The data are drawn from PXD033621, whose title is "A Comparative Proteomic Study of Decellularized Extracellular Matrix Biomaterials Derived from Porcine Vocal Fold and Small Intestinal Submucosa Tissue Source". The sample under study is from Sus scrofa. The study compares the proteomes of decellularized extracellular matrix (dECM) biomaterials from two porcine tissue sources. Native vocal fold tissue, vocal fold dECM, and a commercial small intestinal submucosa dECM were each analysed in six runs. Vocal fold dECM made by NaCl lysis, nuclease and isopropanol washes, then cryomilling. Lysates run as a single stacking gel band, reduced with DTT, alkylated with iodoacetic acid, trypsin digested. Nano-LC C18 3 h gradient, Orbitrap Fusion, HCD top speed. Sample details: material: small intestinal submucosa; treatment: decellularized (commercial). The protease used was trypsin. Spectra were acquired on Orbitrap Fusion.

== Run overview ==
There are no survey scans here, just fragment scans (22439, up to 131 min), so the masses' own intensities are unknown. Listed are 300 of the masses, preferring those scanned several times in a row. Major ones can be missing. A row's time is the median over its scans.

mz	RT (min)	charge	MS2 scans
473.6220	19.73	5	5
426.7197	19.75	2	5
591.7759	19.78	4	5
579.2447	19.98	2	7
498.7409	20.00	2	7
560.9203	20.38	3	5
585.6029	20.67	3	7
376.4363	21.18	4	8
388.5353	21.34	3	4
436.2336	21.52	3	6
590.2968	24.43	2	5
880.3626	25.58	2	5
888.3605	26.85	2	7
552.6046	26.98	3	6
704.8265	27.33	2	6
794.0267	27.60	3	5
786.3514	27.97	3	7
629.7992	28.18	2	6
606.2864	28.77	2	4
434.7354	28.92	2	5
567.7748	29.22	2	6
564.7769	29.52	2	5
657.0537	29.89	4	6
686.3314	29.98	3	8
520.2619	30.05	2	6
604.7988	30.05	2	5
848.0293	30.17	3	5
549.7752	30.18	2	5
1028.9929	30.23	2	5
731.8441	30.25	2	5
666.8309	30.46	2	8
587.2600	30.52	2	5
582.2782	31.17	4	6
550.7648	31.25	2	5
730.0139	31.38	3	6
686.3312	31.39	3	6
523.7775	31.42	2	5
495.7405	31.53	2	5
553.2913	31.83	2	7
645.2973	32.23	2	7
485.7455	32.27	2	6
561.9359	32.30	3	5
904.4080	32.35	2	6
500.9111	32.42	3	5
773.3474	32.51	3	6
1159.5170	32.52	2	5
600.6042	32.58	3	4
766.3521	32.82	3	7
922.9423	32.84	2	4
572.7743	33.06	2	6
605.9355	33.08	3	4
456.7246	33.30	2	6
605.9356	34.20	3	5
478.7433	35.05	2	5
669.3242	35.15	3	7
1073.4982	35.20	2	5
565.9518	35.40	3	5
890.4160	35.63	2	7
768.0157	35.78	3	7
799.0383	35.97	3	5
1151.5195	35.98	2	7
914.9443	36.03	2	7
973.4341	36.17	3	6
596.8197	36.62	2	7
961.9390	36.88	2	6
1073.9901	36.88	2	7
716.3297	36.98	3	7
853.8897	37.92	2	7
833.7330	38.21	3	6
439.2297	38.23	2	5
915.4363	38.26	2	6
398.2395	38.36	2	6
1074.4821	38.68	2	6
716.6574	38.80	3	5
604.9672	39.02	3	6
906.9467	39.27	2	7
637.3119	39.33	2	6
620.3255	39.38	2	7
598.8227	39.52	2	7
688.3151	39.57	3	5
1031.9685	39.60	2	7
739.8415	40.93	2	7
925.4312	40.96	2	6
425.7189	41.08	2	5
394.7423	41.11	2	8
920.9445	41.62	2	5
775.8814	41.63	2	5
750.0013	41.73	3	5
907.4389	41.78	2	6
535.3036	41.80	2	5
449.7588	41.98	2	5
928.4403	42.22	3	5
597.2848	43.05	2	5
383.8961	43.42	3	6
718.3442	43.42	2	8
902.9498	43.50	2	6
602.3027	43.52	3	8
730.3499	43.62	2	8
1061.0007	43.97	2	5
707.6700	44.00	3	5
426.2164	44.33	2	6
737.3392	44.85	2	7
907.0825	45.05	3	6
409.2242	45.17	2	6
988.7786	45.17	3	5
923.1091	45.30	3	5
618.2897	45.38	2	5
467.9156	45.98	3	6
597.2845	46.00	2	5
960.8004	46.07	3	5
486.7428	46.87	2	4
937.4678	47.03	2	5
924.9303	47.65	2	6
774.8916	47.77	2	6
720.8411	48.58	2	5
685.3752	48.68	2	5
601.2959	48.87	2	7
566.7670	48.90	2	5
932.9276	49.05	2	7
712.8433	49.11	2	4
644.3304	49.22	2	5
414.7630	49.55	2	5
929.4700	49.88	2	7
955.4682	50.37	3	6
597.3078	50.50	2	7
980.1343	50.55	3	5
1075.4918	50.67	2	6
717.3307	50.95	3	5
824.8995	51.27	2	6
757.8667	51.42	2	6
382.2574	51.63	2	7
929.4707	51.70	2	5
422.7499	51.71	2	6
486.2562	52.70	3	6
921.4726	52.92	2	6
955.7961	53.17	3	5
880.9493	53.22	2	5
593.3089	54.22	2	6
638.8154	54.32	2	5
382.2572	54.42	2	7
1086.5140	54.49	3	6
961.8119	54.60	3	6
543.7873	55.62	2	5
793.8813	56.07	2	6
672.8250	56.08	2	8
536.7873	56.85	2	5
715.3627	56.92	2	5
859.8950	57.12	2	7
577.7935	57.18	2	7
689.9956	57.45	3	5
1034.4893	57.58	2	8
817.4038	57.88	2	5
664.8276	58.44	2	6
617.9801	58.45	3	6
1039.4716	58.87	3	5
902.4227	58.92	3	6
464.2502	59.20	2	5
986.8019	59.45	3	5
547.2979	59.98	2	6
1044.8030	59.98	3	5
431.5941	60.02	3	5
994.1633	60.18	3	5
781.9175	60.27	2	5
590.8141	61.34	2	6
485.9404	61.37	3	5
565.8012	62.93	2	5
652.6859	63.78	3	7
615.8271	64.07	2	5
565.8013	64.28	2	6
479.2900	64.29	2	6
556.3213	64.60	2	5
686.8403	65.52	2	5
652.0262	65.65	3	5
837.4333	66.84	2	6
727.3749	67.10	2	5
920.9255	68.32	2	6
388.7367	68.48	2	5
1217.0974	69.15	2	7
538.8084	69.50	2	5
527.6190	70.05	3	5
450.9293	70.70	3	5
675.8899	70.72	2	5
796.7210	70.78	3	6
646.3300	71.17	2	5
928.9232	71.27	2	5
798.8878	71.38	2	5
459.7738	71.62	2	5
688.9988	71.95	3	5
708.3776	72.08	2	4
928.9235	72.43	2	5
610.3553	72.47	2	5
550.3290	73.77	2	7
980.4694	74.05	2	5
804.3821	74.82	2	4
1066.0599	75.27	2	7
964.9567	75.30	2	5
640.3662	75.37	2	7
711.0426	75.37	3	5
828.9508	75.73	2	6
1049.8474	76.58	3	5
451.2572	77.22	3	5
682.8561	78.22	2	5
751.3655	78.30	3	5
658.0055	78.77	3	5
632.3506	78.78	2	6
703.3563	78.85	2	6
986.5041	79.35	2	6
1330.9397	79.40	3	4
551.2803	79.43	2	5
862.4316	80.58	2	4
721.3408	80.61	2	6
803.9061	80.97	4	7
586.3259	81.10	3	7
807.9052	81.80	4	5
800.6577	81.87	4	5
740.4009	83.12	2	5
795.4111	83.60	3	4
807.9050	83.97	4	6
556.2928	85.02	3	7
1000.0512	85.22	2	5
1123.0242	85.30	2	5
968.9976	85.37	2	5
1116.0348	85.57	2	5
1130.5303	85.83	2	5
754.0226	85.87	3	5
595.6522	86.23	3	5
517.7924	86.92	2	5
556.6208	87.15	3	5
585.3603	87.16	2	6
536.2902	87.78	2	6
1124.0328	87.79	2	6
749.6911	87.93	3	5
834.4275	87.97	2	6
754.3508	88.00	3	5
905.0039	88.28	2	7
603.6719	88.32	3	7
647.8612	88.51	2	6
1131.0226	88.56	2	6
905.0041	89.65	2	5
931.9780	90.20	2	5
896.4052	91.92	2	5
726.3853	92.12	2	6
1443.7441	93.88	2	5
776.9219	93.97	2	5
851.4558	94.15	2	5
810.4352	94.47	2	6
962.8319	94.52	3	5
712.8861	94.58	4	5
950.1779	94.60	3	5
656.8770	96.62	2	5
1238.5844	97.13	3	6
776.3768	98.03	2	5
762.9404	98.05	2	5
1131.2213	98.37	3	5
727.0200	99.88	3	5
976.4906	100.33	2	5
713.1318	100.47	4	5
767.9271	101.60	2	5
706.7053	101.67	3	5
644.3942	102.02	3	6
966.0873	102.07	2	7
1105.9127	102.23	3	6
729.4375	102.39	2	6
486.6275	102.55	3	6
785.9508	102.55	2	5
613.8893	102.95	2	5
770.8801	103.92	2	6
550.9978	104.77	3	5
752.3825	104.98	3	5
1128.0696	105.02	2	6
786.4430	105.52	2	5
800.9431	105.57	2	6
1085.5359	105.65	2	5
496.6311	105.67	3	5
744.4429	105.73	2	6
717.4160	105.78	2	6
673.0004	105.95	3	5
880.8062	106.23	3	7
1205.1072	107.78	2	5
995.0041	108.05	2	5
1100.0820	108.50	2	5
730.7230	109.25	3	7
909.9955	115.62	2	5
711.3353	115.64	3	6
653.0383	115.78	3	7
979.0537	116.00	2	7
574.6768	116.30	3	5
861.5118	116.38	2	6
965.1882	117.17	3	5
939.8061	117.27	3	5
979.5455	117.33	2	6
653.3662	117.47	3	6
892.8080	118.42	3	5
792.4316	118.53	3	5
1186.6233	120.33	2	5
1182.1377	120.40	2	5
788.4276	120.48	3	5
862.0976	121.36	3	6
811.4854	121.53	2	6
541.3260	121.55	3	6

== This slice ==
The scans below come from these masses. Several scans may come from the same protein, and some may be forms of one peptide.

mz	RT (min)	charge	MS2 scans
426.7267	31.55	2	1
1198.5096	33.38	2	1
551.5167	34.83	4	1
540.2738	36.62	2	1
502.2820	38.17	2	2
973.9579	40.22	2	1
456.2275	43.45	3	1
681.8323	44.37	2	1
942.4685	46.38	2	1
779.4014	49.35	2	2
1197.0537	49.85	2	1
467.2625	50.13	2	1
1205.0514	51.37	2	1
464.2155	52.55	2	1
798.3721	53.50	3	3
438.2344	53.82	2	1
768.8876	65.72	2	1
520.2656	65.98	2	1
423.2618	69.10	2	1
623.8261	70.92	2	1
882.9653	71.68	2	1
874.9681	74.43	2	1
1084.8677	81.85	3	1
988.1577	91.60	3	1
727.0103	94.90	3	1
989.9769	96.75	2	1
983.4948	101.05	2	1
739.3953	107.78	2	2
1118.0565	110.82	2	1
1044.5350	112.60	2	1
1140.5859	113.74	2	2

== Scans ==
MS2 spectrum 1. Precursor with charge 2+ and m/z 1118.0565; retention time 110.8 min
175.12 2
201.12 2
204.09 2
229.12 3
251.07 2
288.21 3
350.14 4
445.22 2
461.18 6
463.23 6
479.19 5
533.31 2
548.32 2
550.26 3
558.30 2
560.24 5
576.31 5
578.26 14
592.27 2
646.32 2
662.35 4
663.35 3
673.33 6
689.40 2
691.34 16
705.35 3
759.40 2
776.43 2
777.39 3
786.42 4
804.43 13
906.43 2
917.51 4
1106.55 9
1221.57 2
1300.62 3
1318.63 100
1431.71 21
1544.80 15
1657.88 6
Assignments: 175.12 = y1, 201.12 = a2, 229.12 = b2, 251.07 = int SM[Dioxidation], 288.21 = y2, 350.14 = int SM[Dioxidation]V, 461.18 = b4-H2O, 463.23 = int LSM[Dioxidation]V, 479.19 = b4, 533.31 = y5, 550.26 = a5, 560.24 = b5-H2O, 578.26 = b5, 662.35 = y6, 663.35 = a6, 673.33 = b6-H2O, 691.34 = b6, 776.43 = a7, 777.39 = y7, 786.42 = b7-H2O, 804.43 = b7, 906.43 = y8, 917.51 = b8, 1106.55 = y10, 1221.57 = y11, 1300.62 = y12-H2O, 1318.63 = y12, 1431.71 = y13, 1544.80 = y14, 1657.88 = y15
Best match: DLSM[Dioxidation]VILLPDSIEDESTGLR (90%)
Source protein: Leukocyte elastase inhibitor (SERPINB1, P80229)

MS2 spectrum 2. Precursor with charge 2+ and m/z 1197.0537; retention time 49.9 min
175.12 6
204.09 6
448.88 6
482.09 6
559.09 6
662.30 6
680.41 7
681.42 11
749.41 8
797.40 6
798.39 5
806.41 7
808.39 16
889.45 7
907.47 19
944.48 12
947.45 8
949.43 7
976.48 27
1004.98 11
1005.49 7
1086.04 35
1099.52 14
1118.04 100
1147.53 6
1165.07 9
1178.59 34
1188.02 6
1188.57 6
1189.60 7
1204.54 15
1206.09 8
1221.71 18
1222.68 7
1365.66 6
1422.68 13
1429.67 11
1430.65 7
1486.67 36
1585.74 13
Assignments: 175.12 = y1, 662.30 = y6, 808.39 = b9, 889.45 = b10-H2O, 907.47 = b10, 944.48 = y20-CH4SO^2, 949.43 = y9, 976.48 = y20^2, 1004.98 = y21^2, 1086.04 = y23-CH4SO^2, 1118.04 = y23^2, 1147.53 = y11, 1165.07 = precursor-CH4SO^2, 1188.57 = precursor-NH3^2, 1189.60 = b13, 1204.54 = y12, 1365.66 = y14-CH4SO, 1422.68 = y15-CH4SO, 1429.67 = y14, 1486.67 = y15, 1585.74 = y16
Best match: TGP[Oxidation]P[Oxidation]GPP[Oxidation]GVVGPQGPTGETGPM[Oxidation]GER (25%); else TGP[Oxidation]P[Oxidation]GPP[Oxidation]GVVGPQGPTGETGP[Oxidation]MGER (10%); else something unlisted (65%)
Source protein: Fibrillar collagen NC1 domain-containing protein (A0A8D1RWC2), if the peptide is right

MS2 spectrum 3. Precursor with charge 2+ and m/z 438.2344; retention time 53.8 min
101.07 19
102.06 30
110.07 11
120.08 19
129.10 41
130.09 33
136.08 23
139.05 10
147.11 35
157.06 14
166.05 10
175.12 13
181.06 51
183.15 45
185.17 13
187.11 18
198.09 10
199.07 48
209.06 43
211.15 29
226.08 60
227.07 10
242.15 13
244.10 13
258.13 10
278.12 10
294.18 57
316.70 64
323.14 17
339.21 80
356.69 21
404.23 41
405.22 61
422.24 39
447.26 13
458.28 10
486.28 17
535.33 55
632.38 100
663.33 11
Assignments: 101.07 = imm(Q), 102.06 = a1, 120.08 = imm(F), 129.10 = y1-H2O, 130.09 = y1-NH3, 147.11 = y1, 183.15 = int PL-CO, 211.15 = int PL, 226.08 = b2-H2O, 227.07 = b2-NH3, 242.15 = int LQ, 244.10 = b2, 294.18 = y2, 316.70 = y5^2, 323.14 = b3-H2O, 339.21 = int PLQ, 404.23 = y3-H2O, 405.22 = y3-NH3, 422.24 = y3, 486.28 = int PLQF, 535.33 = y4, 632.38 = y5
Best match: ENPLQFK (90%)
Source protein: Ezrin (A0A480UUL9)

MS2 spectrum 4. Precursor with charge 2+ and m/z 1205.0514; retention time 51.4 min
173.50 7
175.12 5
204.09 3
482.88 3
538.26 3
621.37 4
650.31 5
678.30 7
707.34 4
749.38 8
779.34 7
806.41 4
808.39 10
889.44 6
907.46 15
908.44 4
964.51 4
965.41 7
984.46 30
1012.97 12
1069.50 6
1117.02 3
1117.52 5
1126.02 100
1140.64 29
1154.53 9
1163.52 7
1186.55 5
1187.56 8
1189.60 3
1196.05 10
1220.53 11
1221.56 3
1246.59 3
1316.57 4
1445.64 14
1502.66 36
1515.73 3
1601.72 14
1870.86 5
Assignments: 175.12 = y1, 538.26 = int PQGPTG, 678.30 = y6, 779.34 = y7, 808.39 = b9, 889.44 = b10-H2O, 907.46 = b10, 965.41 = y9, 984.46 = y20^2, 1012.97 = y21^2, 1069.50 = y22^2, 1117.02 = y23-H2O^2, 1117.52 = y23-NH3^2, 1126.02 = y23^2, 1154.53 = y24^2, 1163.52 = y11, 1189.60 = b13, 1196.05 = precursor-H2O^2, 1220.53 = y12, 1246.59 = b14, 1445.64 = y14, 1502.66 = y15, 1601.72 = y16, 1870.86 = y19
Best match: TGP[Oxidation]P[Oxidation]GPP[Oxidation]GVVGPQGPTGETGP[Oxidation]M[Oxidation]GER (75%); else something unlisted (25%)
Source protein: Fibrillar collagen NC1 domain-containing protein (A0A8D1RWC2), if the peptide is right

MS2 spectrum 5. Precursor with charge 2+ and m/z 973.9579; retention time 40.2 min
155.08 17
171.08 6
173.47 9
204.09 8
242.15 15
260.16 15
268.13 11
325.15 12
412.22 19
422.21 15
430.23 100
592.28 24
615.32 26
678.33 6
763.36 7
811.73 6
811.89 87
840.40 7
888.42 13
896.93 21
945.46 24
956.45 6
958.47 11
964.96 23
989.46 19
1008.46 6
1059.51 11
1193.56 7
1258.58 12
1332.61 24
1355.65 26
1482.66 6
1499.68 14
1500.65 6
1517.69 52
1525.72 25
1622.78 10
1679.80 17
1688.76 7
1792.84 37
Assignments: 155.08 = b2, 171.08 = int P[Oxidation]G, 242.15 = y2-H2O, 260.16 = y2, 268.13 = b3, 325.15 = b4, 412.22 = y4-H2O, 422.21 = b5, 430.23 = y4, 592.28 = b7, 615.32 = y6, 678.33 = y14^2, 763.36 = y16^2, 811.89 = y17^2, 840.40 = y18^2, 888.42 = y9, 896.93 = y19^2, 945.46 = y20^2, 958.47 = b11, 964.96 = precursor-H2O^2, 989.46 = y10, 1059.51 = b12, 1332.61 = b15, 1355.65 = y14, 1499.68 = b17-H2O, 1500.65 = b17-NH3, 1517.69 = b17, 1525.72 = y16, 1622.78 = y17, 1679.80 = y18, 1792.84 = y19
Best match: GPP[Oxidation]GPP[Oxidation]GPP[Oxidation]GVTGTDGQP[Oxidation]GP[Oxidation]K (70%); else something unlisted (30%)
Source protein: Fibrillar collagen NC1 domain-containing protein (A0A8D1RWC2), if the peptide is right

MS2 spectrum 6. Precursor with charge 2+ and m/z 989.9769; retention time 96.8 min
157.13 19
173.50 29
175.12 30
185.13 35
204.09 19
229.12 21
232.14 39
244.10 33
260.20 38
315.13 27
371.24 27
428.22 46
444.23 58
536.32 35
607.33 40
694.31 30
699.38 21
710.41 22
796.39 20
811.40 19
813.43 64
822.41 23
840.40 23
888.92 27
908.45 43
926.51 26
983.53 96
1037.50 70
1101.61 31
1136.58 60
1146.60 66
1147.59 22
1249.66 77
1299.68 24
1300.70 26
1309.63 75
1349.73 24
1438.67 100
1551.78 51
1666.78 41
Assignments: 157.13 = a2, 185.13 = b2, 229.12 = int DL, 244.10 = int QD, 260.20 = y2, 315.13 = int AQD, 371.24 = y3-H2O, 428.22 = b4, 536.32 = y4, 699.38 = y5, 796.39 = y6-NH3, 813.43 = y6, 888.92 = y14-H2O^2, 926.51 = y7, 983.53 = y8, 1146.60 = y9, 1309.63 = y10, 1438.67 = y11, 1551.78 = y12, 1666.78 = y13
Best match: IAQDLEM[Dioxidation]YGINYFEIK (90%)
Source protein: Ezrin (A0A480UUL9)

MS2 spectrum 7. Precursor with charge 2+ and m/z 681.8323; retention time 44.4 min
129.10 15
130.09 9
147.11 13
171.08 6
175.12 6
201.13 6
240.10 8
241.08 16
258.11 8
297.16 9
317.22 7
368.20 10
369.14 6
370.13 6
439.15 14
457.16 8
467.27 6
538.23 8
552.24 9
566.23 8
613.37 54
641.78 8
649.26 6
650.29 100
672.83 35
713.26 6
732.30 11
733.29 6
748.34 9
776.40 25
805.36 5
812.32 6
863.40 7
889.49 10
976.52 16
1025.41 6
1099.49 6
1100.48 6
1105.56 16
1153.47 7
Assignments: 129.10 = y1-H2O, 130.09 = y1-NH3, 147.11 = y1, 201.13 = int SL, 240.10 = b2-H2O, 241.08 = b2-NH3, 258.11 = b2, 297.16 = int PAQ, 317.22 = y3, 368.20 = int PAQA, 369.14 = b3-H2O, 370.13 = b3-NH3, 457.16 = b4-NH3, 467.27 = int PAQAV, 613.37 = y6, 672.83 = precursor-H2O^2, 732.30 = b6-H2O, 776.40 = y7, 889.49 = y8, 976.52 = y9, 1099.49 = b10-H2O, 1100.48 = b10-NH3, 1105.56 = y10
Best match: QEESLM[Dioxidation]PAQAVK (90%)
Source protein: EH domain-containing protein 1 (EHD1, A0A4X1V6R3)

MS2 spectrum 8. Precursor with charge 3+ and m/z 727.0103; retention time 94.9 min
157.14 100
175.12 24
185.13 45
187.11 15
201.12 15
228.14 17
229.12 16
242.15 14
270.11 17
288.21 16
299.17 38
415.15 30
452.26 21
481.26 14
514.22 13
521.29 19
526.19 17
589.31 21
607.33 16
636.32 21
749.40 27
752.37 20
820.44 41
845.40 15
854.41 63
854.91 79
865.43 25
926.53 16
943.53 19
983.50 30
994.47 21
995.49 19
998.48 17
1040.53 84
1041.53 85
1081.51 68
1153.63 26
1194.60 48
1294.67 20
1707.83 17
Assignments: 157.14 = a2, 185.13 = b2, 201.12 = y2-NH3, 242.15 = b3, 415.15 = int PDSD, 452.26 = y4, 514.22 = int PDSDV, 589.31 = y5, 845.40 = y15-H2O^2, 854.41 = y15^2, 854.91 = y15^2 M+1, 865.43 = y7, 994.47 = y8, 1081.51 = y9, 1194.60 = y10, 1707.83 = y15
Best match: AIGTEPDSDVLSEIM[Dioxidation]HSFAK (40%); else something unlisted (60%)
Source protein: Importin 5 (IPO5, A0A5G2RIC0), if the peptide is right

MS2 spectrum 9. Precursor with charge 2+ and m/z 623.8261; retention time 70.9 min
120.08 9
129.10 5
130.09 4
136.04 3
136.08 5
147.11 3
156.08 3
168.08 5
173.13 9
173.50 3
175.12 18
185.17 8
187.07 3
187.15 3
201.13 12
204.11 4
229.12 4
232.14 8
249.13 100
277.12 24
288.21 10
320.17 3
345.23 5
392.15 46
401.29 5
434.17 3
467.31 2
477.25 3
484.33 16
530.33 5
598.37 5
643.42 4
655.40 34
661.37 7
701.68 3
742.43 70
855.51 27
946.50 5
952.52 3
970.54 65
Assignments: 136.04 = a1, 173.13 = int LS-CO, 175.12 = y1, 201.13 = int LS, 229.12 = int ID, 249.13 = a2, 277.12 = b2, 288.21 = y2, 392.15 = b3, 467.31 = y4-NH3, 484.33 = y4, 598.37 = y5, 655.40 = y6, 742.43 = y7, 855.51 = y8, 970.54 = y9
Best match: M[Dioxidation]IDLSGNPVLR (85%); else something unlisted (15%)
Source protein: CDP-diacylglycerol--inositol 3-phosphatidyltransferase (CDIPT, A0A8D1XZG0)

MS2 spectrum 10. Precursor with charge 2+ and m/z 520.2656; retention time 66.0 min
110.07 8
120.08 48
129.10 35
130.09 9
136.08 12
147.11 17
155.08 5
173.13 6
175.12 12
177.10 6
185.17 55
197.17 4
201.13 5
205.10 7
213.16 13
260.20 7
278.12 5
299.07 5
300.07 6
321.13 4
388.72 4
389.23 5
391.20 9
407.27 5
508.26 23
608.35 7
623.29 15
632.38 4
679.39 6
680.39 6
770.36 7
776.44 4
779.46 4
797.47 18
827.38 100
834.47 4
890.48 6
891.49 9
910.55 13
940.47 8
Assignments: 120.08 = imm(F), 175.12 = y1, 177.10 = int GF-CO, 185.17 = a2, 205.10 = int GF, 213.16 = b2, 321.13 = y2-NH3, 508.26 = y4, 623.29 = y5, 770.36 = y6, 827.38 = y7, 940.47 = y8
Best match: VIGFDAVM[Dioxidation]R (90%)
Source protein: Protein transport protein Sec24C isoform X1 (A0A480ECL1)

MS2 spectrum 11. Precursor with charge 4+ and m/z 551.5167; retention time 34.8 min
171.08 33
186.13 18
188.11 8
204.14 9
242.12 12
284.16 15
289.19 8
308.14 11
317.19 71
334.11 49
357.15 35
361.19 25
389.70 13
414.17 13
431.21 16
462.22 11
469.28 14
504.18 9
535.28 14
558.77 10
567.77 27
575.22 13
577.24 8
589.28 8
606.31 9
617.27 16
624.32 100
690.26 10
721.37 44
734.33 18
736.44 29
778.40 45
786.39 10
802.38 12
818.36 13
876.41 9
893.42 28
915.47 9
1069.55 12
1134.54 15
Assignments: 171.08 = b2, 186.13 = y2-H2O, 204.14 = y2, 242.12 = int P[Oxidation]GA, 284.16 = b3, 308.14 = int P[Oxidation]GH, 317.19 = y3, 357.15 = int P[Oxidation]GAD, 361.19 = y7^2, 389.70 = y8^2, 414.17 = int P[Oxidation]GADG, 469.28 = b5, 535.28 = b11^2, 558.77 = y12-H2O^2, 567.77 = y12^2, 624.32 = y6, 721.37 = y7, 778.40 = y8, 893.42 = y9, 1069.55 = b11, 1134.54 = y12
Best match: GP[Oxidation]LGKP[Oxidation]GLP[Oxidation]GM[Oxidation]P[Oxidation]GADGPP[Oxidation]GHP[Oxidation]GK (35%); else something unlisted (65%)
Source protein: Fibrillar collagen NC1 domain-containing protein (A0A8D1RWC2), if the peptide is right

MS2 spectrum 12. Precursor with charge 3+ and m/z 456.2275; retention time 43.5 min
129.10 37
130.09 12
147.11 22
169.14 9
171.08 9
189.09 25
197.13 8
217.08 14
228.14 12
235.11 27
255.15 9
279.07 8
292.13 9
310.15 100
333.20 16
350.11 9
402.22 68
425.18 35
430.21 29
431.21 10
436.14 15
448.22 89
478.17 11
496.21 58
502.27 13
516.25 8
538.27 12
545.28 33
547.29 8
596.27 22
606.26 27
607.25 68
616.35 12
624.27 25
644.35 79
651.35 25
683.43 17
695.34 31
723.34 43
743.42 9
Assignments: 129.10 = y1-H2O, 130.09 = y1-NH3, 147.11 = y1, 169.14 = int PV-CO, 197.13 = int PV, 228.14 = int VQ, 279.07 = int DM[Dioxidation], 292.13 = y2-H2O, 310.15 = y2, 333.20 = b3, 350.11 = int ADM[Dioxidation], 425.18 = y3, 430.21 = b4-H2O, 448.22 = b4, 478.17 = int QADM[Dioxidation], 496.21 = y4, 545.28 = b5, 606.26 = y5-H2O, 607.25 = y5-NH3, 616.35 = a6, 624.27 = y5, 644.35 = b6, 723.34 = y6, 743.42 = b7
Best match: KFGDPVVQADM[Dioxidation]K (90%)
Source protein: Heat shock 70 kDa protein 1B (HSPA1B, Q6S4N2)

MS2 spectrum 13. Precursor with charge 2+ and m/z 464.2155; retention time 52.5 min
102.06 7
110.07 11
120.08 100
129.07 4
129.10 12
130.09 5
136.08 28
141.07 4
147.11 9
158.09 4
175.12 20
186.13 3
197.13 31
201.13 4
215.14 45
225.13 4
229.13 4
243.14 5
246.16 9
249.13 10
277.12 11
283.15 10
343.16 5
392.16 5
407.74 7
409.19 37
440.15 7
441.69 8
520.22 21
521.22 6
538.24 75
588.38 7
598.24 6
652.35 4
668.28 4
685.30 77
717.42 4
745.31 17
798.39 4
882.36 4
Assignments: 102.06 = a1, 120.08 = imm(F), 158.09 = y1-NH3, 175.12 = y1, 215.14 = a2, 225.13 = b2-H2O, 229.13 = y2-NH3, 243.14 = b2, 246.16 = y2, 249.13 = int FE-CO, 277.12 = int FE, 343.16 = y5^2, 392.16 = y3-NH3, 409.19 = y3, 440.15 = int FEM[Dioxidation], 520.22 = y4-H2O, 538.24 = y4, 668.28 = y5-NH3, 685.30 = y5, 798.39 = y6
Best match: ELFEM[Dioxidation]AR (90%)
Source protein: 26S proteasome regulatory subunit 7 (PSMC2, A0A8D0VT21)

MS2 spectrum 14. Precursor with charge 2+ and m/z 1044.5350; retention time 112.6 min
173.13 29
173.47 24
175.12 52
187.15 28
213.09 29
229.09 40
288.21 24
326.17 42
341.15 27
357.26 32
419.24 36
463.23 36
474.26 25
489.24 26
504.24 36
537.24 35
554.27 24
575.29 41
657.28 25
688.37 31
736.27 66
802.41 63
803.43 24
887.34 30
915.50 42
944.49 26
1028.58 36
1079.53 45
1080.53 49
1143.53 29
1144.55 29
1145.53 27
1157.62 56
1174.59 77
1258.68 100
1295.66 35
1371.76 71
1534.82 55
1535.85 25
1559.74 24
Assignments: 213.09 = int PD, 229.09 = b2, 326.17 = int PDL, 489.24 = int PDLY, 504.24 = y4, 537.24 = b5-NH3, 554.27 = b5, 575.29 = y5, 688.37 = y6, 802.41 = y7, 915.50 = y8, 1028.58 = y9, 1157.62 = y10, 1258.68 = y11, 1371.76 = y12, 1534.82 = y13
Best match: NNPDLYLTELLNLAENNK (99%)
Source protein: Deoxyribonuclease TATDN1 (A0A8D1ERT6)

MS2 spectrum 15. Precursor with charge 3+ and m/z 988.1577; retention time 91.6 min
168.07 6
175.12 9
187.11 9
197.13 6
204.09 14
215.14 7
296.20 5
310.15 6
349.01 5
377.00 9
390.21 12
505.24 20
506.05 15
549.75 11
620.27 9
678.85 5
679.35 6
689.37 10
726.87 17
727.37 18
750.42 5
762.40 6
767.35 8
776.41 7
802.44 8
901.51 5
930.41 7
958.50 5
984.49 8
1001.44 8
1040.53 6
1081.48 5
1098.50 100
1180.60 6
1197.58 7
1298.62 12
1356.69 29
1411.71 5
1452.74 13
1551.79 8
Assignments: 175.12 = y1, 187.11 = int VS, 197.13 = int PV, 215.14 = a2, 390.21 = y3, 505.24 = y4, 549.75 = y9^2, 620.27 = y5, 726.87 = b14^2, 727.37 = b14^2 M+1, 767.35 = y6, 776.41 = b15^2, 930.41 = y7, 984.49 = b9, 1001.44 = y8, 1081.48 = y9-NH3, 1098.50 = y9, 1197.58 = y10, 1298.62 = y11, 1411.71 = y12, 1452.74 = b14, 1551.79 = b15
Best match: EIAEAYLGHPVSNAVITVPAYFN[Deamidated]DSQR (99%)
Source protein: Heat shock 70 kDa protein 1B (HSPA1B, Q6S4N2)

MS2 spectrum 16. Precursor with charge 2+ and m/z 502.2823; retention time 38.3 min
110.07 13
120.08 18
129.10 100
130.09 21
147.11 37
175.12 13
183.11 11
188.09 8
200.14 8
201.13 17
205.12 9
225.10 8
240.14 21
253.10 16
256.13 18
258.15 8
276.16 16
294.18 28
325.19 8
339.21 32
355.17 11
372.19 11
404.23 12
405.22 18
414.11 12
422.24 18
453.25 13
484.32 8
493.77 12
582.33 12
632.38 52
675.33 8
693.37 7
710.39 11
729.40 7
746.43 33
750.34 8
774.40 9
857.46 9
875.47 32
Relative to scan 3, the neutral mass is about 128.10 Da heavier. Shared peaks include scan 3's y1, y2, y3 and y5. Shifted by that mass: that scan's b2 to 372.19 (b3 here).
Assignments: 120.08 = imm(F), 129.10 = y1-H2O, 130.09 = y1-NH3, 147.11 = y1, 240.14 = b2-H2O, 258.15 = b2, 294.18 = y2, 325.19 = int NPL, 339.21 = int PLQ, 355.17 = b3-NH3, 372.19 = b3, 404.23 = y3-H2O, 405.22 = y3-NH3, 422.24 = y3, 453.25 = int NPLQ, 493.77 = precursor-NH3^2, 582.33 = b5, 632.38 = y5, 693.37 = b6-NH3, 710.39 = b6, 729.40 = y6-NH3, 746.43 = y6, 857.46 = b7, 875.47 = y7
Best match: KENPLQFK (99%)
Source protein: Ezrin (A0A480UUL9)

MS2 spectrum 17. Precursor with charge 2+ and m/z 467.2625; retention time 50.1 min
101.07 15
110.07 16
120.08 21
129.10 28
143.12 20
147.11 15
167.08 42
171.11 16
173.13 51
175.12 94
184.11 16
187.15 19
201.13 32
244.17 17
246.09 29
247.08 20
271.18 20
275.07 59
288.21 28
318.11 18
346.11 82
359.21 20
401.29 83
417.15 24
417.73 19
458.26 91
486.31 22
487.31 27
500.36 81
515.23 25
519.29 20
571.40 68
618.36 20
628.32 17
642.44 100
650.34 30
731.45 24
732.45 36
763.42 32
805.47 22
Assignments: 101.07 = a1, 143.12 = int AV-CO, 171.11 = int AV, 175.12 = y1, 271.18 = y2-NH3, 275.07 = b2-NH3, 288.21 = y2, 346.11 = b3-NH3, 401.29 = y3, 417.15 = b4-NH3, 458.26 = precursor-H2O^2, 500.36 = y4, 515.23 = b5-H2O, 571.40 = y5, 628.32 = b6-H2O, 642.44 = y6, 805.47 = y7
Best match: QM[Dioxidation]AAVLLR (90%)
Source protein: Importin 5 (IPO5, A0A5G2RIC0)

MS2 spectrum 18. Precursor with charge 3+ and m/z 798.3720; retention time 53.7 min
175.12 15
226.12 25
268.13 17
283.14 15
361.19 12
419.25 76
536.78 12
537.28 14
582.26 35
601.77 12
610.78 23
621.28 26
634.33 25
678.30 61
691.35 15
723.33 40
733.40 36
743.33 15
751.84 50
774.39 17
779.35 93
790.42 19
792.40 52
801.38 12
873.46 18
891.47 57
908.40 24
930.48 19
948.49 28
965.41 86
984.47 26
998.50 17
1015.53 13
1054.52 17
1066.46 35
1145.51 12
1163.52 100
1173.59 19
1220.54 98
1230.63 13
Assignments: 175.12 = y1, 226.12 = int PQ, 268.13 = int GPP[Oxidation], 283.14 = int GPQ, 361.19 = y3, 582.26 = y11^2, 601.77 = y12-H2O^2, 610.78 = y12^2, 621.28 = y5, 678.30 = y6, 723.33 = y14^2, 743.33 = y15-NH3^2, 751.84 = y15^2, 774.39 = b9-H2O, 779.35 = y7, 792.40 = b9, 801.38 = y16^2, 873.46 = b10-H2O, 891.47 = b10, 908.40 = y8, 930.48 = b11-H2O, 948.49 = b11, 965.41 = y9, 984.47 = y20^2, 1066.46 = y10, 1145.51 = y11-H2O, 1163.52 = y11, 1220.54 = y12, 1230.63 = b14
Best match: TGPP[Oxidation]GPP[Oxidation]GVVGPQGPTGETGP[Oxidation]M[Oxidation]GER (65%); else something unlisted (35%)
Source protein: Fibrillar collagen NC1 domain-containing protein (A0A8D1RWC2), if the peptide is right

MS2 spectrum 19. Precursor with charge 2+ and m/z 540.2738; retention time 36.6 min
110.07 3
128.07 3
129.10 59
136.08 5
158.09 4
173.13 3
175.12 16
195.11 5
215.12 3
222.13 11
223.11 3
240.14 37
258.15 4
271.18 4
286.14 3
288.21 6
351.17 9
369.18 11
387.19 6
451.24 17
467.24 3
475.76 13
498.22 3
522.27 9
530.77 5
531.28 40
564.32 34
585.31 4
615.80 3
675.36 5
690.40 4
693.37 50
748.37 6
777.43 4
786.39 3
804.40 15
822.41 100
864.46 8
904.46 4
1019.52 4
Assignments: 158.09 = y1-NH3, 175.12 = y1, 240.14 = b2-H2O, 258.15 = b2, 271.18 = y2-NH3, 288.21 = y2, 369.18 = b3-H2O, 387.19 = b3, 451.24 = y3, 467.24 = y7-NH3^2, 475.76 = y7^2, 498.22 = b4-H2O, 531.28 = precursor-H2O^2, 564.32 = y4, 675.36 = y5-H2O, 693.37 = y5, 804.40 = y6-H2O, 822.41 = y6
Best match: EKEELM[Dioxidation]LR (90%)
Source protein: Ezrin (A0A480UUL9)

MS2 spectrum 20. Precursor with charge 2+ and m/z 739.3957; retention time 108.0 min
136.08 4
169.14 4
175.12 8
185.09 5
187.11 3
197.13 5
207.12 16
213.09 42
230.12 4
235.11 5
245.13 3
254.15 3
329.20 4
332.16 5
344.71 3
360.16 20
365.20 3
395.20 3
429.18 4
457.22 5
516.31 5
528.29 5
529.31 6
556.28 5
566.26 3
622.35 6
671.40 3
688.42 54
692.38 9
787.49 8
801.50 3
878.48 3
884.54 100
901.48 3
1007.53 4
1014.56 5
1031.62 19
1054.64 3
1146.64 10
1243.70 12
Assignments: 169.14 = int PV-CO, 175.12 = y1, 185.09 = int PD-CO, 197.13 = int PV, 207.12 = a2, 213.09 = int PD, 235.11 = b2, 245.13 = int FP, 254.15 = int VPG, 332.16 = b3, 344.71 = y6^2, 360.16 = int FPD, 429.18 = b4-H2O, 457.22 = int PDFP, 516.31 = y9^2, 556.28 = int PDFPV, 622.35 = y11^2, 671.40 = y6-NH3, 688.42 = y6, 787.49 = y7, 884.54 = y8, 1031.62 = y9, 1146.64 = y10, 1243.70 = y11
Best match: SFPDFPVPGVLFR (99%)
Source protein: adenine phosphoribosyltransferase (APRT, A0A8D0UKX3)

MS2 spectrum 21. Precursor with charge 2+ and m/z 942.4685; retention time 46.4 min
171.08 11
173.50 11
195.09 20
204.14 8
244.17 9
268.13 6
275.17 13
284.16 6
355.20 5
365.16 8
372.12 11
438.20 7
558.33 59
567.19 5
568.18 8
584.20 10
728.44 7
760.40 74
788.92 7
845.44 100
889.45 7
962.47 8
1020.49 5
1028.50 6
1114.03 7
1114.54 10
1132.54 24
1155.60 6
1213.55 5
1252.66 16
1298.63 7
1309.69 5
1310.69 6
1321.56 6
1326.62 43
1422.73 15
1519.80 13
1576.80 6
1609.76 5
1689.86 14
Assignments: 171.08 = int P[Oxidation]G, 195.09 = b2, 204.14 = y2, 268.13 = int P[Oxidation]GP, 275.17 = y3, 284.16 = int GLP[Oxidation], 355.20 = int P[Oxidation]GLA, 365.16 = b4, 438.20 = int P[Oxidation]GPP[Oxidation]G, 558.33 = y6, 728.44 = y8, 760.40 = y16^2, 788.92 = y17^2, 845.44 = y18^2, 1155.60 = y12, 1213.55 = b13, 1252.66 = y13, 1298.63 = a14, 1309.69 = y14, 1310.69 = y14 M+1, 1326.62 = b14, 1422.73 = y15, 1519.80 = y16, 1576.80 = y17, 1609.76 = b17, 1689.86 = y18
Best match: GHP[Oxidation]GPP[Oxidation]GPP[Oxidation]GEQGLP[Oxidation]GLAGK (75%); else something unlisted (25%)
Source protein: Fibrillar collagen NC1 domain-containing protein (A0A8D1RWC2), if the peptide is right

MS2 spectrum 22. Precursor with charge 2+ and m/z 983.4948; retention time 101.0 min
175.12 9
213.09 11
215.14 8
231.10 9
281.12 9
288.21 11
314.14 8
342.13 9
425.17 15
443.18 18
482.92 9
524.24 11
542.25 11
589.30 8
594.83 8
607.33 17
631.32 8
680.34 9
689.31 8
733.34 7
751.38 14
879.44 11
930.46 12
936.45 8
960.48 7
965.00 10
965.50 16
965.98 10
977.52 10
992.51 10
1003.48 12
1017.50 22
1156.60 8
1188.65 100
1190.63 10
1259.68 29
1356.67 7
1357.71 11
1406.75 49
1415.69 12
Assignments: 213.09 = b2-H2O, 231.10 = b2, 342.13 = b3-H2O, 443.18 = b4-H2O, 542.25 = b5-H2O, 594.83 = y11^2, 680.34 = y6, 879.44 = y8, 992.51 = y9, 1188.65 = y11, 1259.68 = y12, 1406.75 = y13
Best match: ETETVFAPVIQAGM[Dioxidation]EALK (40%); else something unlisted (60%)
Source protein: Protein transport protein Sec24C isoform X1 (A0A480ECL1), if the peptide is right

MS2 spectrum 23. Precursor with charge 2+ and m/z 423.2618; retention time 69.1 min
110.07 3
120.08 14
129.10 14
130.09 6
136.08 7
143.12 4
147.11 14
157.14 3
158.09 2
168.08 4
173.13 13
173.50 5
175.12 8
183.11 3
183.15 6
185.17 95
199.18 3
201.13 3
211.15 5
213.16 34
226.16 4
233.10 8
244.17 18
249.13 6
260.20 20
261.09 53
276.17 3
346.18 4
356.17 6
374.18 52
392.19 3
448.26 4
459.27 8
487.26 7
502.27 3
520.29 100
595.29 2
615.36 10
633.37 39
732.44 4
Assignments: 129.10 = y1-H2O, 130.09 = y1-NH3, 147.11 = y1, 185.17 = a2, 213.16 = b2, 233.10 = int P[Oxidation]M[Oxidation]-CO, 260.20 = y2, 261.09 = int P[Oxidation]M[Oxidation], 374.18 = int LP[Oxidation]M[Oxidation], 487.26 = int LP[Oxidation]M[Oxidation]I, 502.27 = y4-H2O, 520.29 = y4, 633.37 = y5, 732.44 = y6
Best match: LVLP[Oxidation]M[Oxidation]IK (90%)
Source protein: Importin 5 (IPO5, A0A5G2RIC0)

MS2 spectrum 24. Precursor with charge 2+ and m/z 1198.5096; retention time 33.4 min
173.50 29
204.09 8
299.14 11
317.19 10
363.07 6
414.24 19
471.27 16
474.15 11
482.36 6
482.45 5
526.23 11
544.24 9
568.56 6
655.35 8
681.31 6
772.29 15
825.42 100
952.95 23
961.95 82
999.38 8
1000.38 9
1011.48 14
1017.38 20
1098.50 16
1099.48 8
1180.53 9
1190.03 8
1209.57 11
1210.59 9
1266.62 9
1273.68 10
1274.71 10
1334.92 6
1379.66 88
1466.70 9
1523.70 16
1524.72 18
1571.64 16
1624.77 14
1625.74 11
Assignments: 299.14 = int P[Oxidation]GQ, 317.19 = y3, 414.24 = y4, 471.27 = y5, 474.15 = b5, 544.24 = int P[Oxidation]GQTGS, 655.35 = y7, 772.29 = b8, 825.42 = y9, 952.95 = y21-H2O^2, 961.95 = y21^2, 999.38 = b11-H2O, 1000.38 = b11-NH3, 1011.48 = y11, 1017.38 = b11, 1190.03 = precursor-NH3^2, 1209.57 = y13, 1266.62 = y14, 1379.66 = y15, 1466.70 = y16, 1523.70 = y17, 1524.72 = y17 M+1, 1571.64 = b17, 1624.77 = y18
Best match: GDDGEP[Oxidation]GQTGSP[Oxidation]GPTGEP[Oxidation]GPSGPP[Oxidation]GK (70%); else something unlisted (30%)
Source protein: Fibrillar collagen NC1 domain-containing protein (A0A8D1RWC2), if the peptide is right

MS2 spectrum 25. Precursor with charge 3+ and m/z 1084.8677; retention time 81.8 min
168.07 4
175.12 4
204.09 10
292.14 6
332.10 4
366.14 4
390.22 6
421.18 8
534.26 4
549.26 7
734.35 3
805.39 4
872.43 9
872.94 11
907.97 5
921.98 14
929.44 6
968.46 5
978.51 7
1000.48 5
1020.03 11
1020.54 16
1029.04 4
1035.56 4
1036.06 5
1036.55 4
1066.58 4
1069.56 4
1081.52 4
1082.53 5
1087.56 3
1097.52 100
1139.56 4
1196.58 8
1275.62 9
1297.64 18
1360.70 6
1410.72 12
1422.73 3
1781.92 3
Assignments: 175.12 = y1, 292.14 = b2, 390.22 = y3, 421.18 = b3, 534.26 = b4, 549.26 = y9^2, 734.35 = b6, 805.39 = b7, 872.43 = b16^2, 872.94 = b16^2 M+1, 921.98 = b17^2, 929.44 = y7, 968.46 = b8, 978.51 = b18^2, 1000.48 = y8, 1020.03 = b19-H2O^2, 1020.54 = b19-H2O^2 M+1, 1029.04 = b19^2, 1069.56 = b20-H2O^2, 1097.52 = y9, 1196.58 = y10, 1275.62 = b11, 1297.64 = y11, 1410.72 = y12, 1781.92 = y16
Best match: M[Dioxidation]KEIAEAYLGHPVSNAVITVPAYFNDSQR (40%); else something unlisted (60%)
Source protein: Heat shock 70 kDa protein 1B (HSPA1B, Q6S4N2), if the peptide is right

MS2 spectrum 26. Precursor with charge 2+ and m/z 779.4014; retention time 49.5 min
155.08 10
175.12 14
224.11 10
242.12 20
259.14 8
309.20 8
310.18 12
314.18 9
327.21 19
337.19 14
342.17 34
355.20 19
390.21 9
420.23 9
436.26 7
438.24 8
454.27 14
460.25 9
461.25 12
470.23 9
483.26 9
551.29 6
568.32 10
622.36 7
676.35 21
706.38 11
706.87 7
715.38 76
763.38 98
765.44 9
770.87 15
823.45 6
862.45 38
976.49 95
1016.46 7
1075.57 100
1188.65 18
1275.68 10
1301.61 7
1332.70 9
Assignments: 155.08 = int PG, 175.12 = y1, 224.11 = int PGS-H2O, 242.12 = int PGS, 327.21 = int IVN, 355.20 = int PGSI, 390.21 = y3, 454.27 = int PGSIV, 461.25 = y4, 483.26 = b6, 568.32 = int PGSIVN, 676.35 = y6, 706.38 = y14-H2O^2, 706.87 = y14-NH3^2, 715.38 = y14^2, 763.38 = y7, 862.45 = y8, 976.49 = y9, 1075.57 = y10, 1188.65 = y11, 1275.68 = y12, 1332.70 = y13
Best match: GAPGSIVNVSSQASQR (99%)
Source protein: L-xylulose reductase (A0A8D1S7P3)

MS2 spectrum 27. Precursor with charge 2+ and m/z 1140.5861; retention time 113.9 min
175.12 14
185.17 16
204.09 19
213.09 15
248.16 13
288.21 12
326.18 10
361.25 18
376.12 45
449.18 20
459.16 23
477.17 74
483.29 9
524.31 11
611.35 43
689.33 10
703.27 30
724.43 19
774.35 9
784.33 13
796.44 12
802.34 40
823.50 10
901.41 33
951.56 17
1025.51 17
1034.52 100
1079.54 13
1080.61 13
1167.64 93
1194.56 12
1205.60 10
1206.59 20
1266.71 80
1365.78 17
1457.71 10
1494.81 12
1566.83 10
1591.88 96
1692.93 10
Assignments: 185.17 = a2, 213.09 = int PD, 248.16 = y2, 326.18 = int PEV, 361.25 = y3, 376.12 = int PDM[Dioxidation], 477.17 = int PDM[Dioxidation]T, 524.31 = y4, 611.35 = y5, 689.33 = b6, 703.27 = int PDM[Dioxidation]TPE, 724.43 = y6, 796.44 = y14^2, 823.50 = y7, 951.56 = y8, 1025.51 = y18-H2O^2, 1034.52 = y18^2, 1080.61 = y9, 1167.64 = y10, 1266.71 = y11, 1365.78 = y12, 1457.71 = b13, 1494.81 = y13, 1591.88 = y14, 1692.93 = y15
Best match: LVPDM[Dioxidation]TPEVVSEQVISYLTK (85%); else something unlisted (15%)
Source protein: Cytosolic non-specific dipeptidase (CNDP2, F1SNL7)

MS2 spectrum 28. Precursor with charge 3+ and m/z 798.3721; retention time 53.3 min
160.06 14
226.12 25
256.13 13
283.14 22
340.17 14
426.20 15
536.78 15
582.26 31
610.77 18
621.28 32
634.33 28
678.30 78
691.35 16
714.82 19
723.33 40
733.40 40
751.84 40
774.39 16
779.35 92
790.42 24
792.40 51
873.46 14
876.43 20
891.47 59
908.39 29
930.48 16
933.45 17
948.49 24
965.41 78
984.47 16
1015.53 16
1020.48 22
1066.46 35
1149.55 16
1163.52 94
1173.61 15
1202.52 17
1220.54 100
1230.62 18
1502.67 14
Assignments: 226.12 = int PQ, 256.13 = b3, 283.14 = int GPQ, 340.17 = int GPQG, 426.20 = b5, 582.26 = y11^2, 610.77 = y12^2, 621.28 = y5, 678.30 = y6, 714.82 = y14-NH3^2, 723.33 = y14^2, 751.84 = y15^2, 774.39 = b9-H2O, 779.35 = y7, 792.40 = b9, 873.46 = b10-H2O, 891.47 = b10, 908.39 = y8, 930.48 = b11-H2O, 948.49 = b11, 965.41 = y9, 984.47 = y20^2, 1066.46 = y10, 1163.52 = y11, 1173.61 = b13, 1202.52 = y12-H2O, 1220.54 = y12, 1230.62 = b14, 1502.67 = y15
Best match: TGPP[Oxidation]GPP[Oxidation]GVVGPQGPTGETGP[Oxidation]M[Oxidation]GER (70%); else something unlisted (30%)
Source protein: Fibrillar collagen NC1 domain-containing protein (A0A8D1RWC2), if the peptide is right

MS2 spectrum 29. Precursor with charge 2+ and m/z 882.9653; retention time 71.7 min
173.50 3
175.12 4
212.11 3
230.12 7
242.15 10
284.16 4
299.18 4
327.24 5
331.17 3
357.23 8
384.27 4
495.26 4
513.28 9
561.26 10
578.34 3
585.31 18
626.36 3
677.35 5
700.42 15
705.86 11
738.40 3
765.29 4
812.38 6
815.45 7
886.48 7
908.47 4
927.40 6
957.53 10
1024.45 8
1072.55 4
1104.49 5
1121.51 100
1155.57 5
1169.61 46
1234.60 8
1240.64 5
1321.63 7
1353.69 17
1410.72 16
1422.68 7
Assignments: 175.12 = y1, 242.15 = b3, 284.16 = int LGP[Oxidation], 299.18 = int AGLG, 578.34 = b7-H2O, 585.31 = y13^2, 677.35 = y15^2, 700.42 = y8, 705.86 = y16^2, 815.45 = y9, 886.48 = y10, 957.53 = y11, 1072.55 = y12, 1169.61 = y13, 1240.64 = y14, 1353.69 = y15, 1410.72 = y16
Best match: LAGLGP[Oxidation]APDAADGGLAGAVR (90%)
Source protein: Cytoskeleton-associated protein 4 (A0A480YZR2)

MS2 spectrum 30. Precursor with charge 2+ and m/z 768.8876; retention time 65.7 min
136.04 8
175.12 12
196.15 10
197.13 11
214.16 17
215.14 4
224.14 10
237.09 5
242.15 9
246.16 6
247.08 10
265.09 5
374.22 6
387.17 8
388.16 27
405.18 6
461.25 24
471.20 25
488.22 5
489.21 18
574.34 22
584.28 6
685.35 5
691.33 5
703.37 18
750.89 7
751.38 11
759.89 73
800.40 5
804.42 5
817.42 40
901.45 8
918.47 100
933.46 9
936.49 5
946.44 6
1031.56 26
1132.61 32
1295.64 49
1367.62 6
Assignments: 175.12 = y1, 197.13 = int TL-H2O, 214.16 = a2, 215.14 = int TL, 224.14 = b2-H2O, 237.09 = int M[Dioxidation]T-CO, 242.15 = b2, 246.16 = y2, 247.08 = int M[Dioxidation]T-H2O, 265.09 = int M[Dioxidation]T, 374.22 = y3, 387.17 = b3-H2O, 388.16 = b3-NH3, 405.18 = b3, 461.25 = y4, 488.22 = b4-H2O, 489.21 = b4-NH3, 574.34 = y5, 703.37 = y6, 759.89 = precursor-H2O^2, 800.40 = y7-NH3, 817.42 = y7, 901.45 = y8-NH3, 918.47 = y8, 946.44 = b8-NH3, 1031.56 = y9, 1132.61 = y10, 1295.64 = y11
Best match: QLM[Dioxidation]TLTNELSQAR (90%)
Source protein: Ezrin (A0A480UUL9)

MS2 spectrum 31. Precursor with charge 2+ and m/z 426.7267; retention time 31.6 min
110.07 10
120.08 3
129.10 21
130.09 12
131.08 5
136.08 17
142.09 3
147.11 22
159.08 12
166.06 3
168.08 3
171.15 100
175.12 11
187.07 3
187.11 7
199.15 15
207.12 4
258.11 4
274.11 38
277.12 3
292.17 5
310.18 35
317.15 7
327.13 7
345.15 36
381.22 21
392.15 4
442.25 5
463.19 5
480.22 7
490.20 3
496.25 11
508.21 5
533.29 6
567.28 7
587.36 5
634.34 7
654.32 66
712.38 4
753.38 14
Assignments: 129.10 = y1-H2O, 130.09 = y1-NH3, 131.08 = int SA-CO, 136.08 = imm(Y), 147.11 = y1, 159.08 = int SA, 171.15 = a2, 187.07 = int AD, 187.11 = int VS, 199.15 = b2, 258.11 = int ADA, 274.11 = int SAD, 292.17 = y2-H2O, 310.18 = y2, 345.15 = int SADA, 381.22 = y3, 496.25 = y4, 567.28 = y5, 654.32 = y6, 753.38 = y7
Best match: VVSADAYK (99%)
Source protein: 2',3'-cyclic-nucleotide 3'-phosphodiesterase (CNP, A0A4X1U7M1)

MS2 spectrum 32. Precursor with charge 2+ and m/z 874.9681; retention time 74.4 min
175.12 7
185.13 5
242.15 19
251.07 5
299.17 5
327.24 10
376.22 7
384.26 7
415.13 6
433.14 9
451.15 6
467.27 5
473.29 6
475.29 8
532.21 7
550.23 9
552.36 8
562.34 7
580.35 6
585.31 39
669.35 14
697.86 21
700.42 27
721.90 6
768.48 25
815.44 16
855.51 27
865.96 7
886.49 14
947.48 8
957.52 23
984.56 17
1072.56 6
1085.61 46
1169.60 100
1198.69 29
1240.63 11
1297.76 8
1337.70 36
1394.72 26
Relative to scan 29, the neutral mass is about 15.99 Da lighter. Recurring here: scan 29's y8, y9, y10, y11, y12, y13, y13^2 and y14. Moved by the same mass, divided by the ion's charge: scan 29's y15 to 1337.70, y15^2 to 669.35, y16 to 1394.72, y16^2 to 697.86.
Assignments: 175.12 = y1, 185.13 = b2, 242.15 = b3, 299.17 = int AGLG, 473.29 = y5, 552.36 = a7, 562.34 = b7-H2O, 580.35 = b7, 585.31 = y13^2, 669.35 = y15^2, 697.86 = y16^2, 700.42 = y8, 815.44 = y9, 865.96 = precursor-H2O^2, 886.49 = y10, 957.52 = y11, 1072.56 = y12, 1169.60 = y13, 1240.63 = y14, 1337.70 = y15, 1394.72 = y16
Best match: LAGLGPAPDAADGGLAGAVR (99%)
Source protein: Cytoskeleton-associated protein 4 (A0A480YZR2)

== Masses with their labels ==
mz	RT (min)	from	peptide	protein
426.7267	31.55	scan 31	VVSADAYK	CNP
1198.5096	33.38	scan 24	GDDGEP[Oxidation]GQTGSP[Oxidation]GPTGEP[Oxidation]GPSGPP[Oxidation]GK (uncertain)	Fibrillar collagen NC1 domain-containing protein (A0A8D1RWC2), if the peptide is right
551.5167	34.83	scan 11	GP[Oxidation]LGKP[Oxidation]GLP[Oxidation]GM[Oxidation]P[Oxidation]GADGPP[Oxidation]GHP[Oxidation]GK (only a guess)	Fibrillar collagen NC1 domain-containing protein (A0A8D1RWC2), if the peptide is right
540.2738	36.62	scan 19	EKEELM[Dioxidation]LR	Ezrin (A0A480UUL9)
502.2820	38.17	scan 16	KENPLQFK	Ezrin (A0A480UUL9)
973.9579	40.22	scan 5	GPP[Oxidation]GPP[Oxidation]GPP[Oxidation]GVTGTDGQP[Oxidation]GP[Oxidation]K (uncertain)	Fibrillar collagen NC1 domain-containing protein (A0A8D1RWC2), if the peptide is right
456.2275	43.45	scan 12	KFGDPVVQADM[Dioxidation]K	HSPA1B
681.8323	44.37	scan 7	QEESLM[Dioxidation]PAQAVK	EHD1
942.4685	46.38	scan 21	GHP[Oxidation]GPP[Oxidation]GPP[Oxidation]GEQGLP[Oxidation]GLAGK (uncertain)	Fibrillar collagen NC1 domain-containing protein (A0A8D1RWC2), if the peptide is right
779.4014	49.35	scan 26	GAPGSIVNVSSQASQR	L-xylulose reductase (A0A8D1S7P3)
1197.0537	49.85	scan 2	TGP[Oxidation]P[Oxidation]GPP[Oxidation]GVVGPQGPTGETGPM[Oxidation]GER (only a guess)	Fibrillar collagen NC1 domain-containing protein (A0A8D1RWC2), if the peptide is right
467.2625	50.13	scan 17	QM[Dioxidation]AAVLLR	IPO5
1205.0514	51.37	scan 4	TGP[Oxidation]P[Oxidation]GPP[Oxidation]GVVGPQGPTGETGP[Oxidation]M[Oxidation]GER (uncertain)	Fibrillar collagen NC1 domain-containing protein (A0A8D1RWC2), if the peptide is right
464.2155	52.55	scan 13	ELFEM[Dioxidation]AR	PSMC2
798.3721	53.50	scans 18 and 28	TGPP[Oxidation]GPP[Oxidation]GVVGPQGPTGETGP[Oxidation]M[Oxidation]GER (uncertain)	Fibrillar collagen NC1 domain-containing protein (A0A8D1RWC2), if the peptide is right
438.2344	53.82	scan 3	ENPLQFK	Ezrin (A0A480UUL9)
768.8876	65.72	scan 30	QLM[Dioxidation]TLTNELSQAR	Ezrin (A0A480UUL9)
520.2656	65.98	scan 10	VIGFDAVM[Dioxidation]R	Protein transport protein Sec24C isoform X1 (A0A480ECL1)
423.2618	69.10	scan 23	LVLP[Oxidation]M[Oxidation]IK	IPO5
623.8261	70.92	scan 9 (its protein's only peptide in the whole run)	M[Dioxidation]IDLSGNPVLR	CDIPT (rests on one peptide)
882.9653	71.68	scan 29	LAGLGP[Oxidation]APDAADGGLAGAVR	Cytoskeleton-associated protein 4 (A0A480YZR2)
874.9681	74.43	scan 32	LAGLGPAPDAADGGLAGAVR	Cytoskeleton-associated protein 4 (A0A480YZR2)
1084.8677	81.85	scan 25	M[Dioxidation]KEIAEAYLGHPVSNAVITVPAYFNDSQR (only a guess)	HSPA1B, if the peptide is right
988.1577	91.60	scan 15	EIAEAYLGHPVSNAVITVPAYFN[Deamidated]DSQR	HSPA1B
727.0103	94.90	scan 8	AIGTEPDSDVLSEIM[Dioxidation]HSFAK (only a guess)	IPO5, if the peptide is right
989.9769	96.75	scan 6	IAQDLEM[Dioxidation]YGINYFEIK	Ezrin (A0A480UUL9)
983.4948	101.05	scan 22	ETETVFAPVIQAGM[Dioxidation]EALK (only a guess)	Protein transport protein Sec24C isoform X1 (A0A480ECL1), if the peptide is right
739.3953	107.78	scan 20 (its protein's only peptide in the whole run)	SFPDFPVPGVLFR	APRT (rests on one peptide)
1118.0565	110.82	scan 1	DLSM[Dioxidation]VILLPDSIEDESTGLR	SERPINB1
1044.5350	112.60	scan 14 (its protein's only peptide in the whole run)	NNPDLYLTELLNLAENNK	Deoxyribonuclease TATDN1 (A0A8D1ERT6) (rests on one peptide)
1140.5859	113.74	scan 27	LVPDM[Dioxidation]TPEVVSEQVISYLTK	CNDP2

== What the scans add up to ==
- Scans 3, 6, 16, 19 and 30: 5 peptides of Ezrin (A0A480UUL9). These scans cover residues 72-79, 194-209, 343-350 and 529-541 of its 600 residues.
- Scans 12 and 15: 2 peptides of Heat shock 70 kDa protein 1B (HSPA1B, Q6S4N2). These scans cover residues 77-88 and 129-155 of its 641 residues. Scan 25 may belong here too.
- Scans 17 and 23: 2 peptides of Importin 5 (IPO5, A0A5G2RIC0). These scans cover residues 60-67 and 354-360 of its 1127 residues. Scan 8 may belong here too.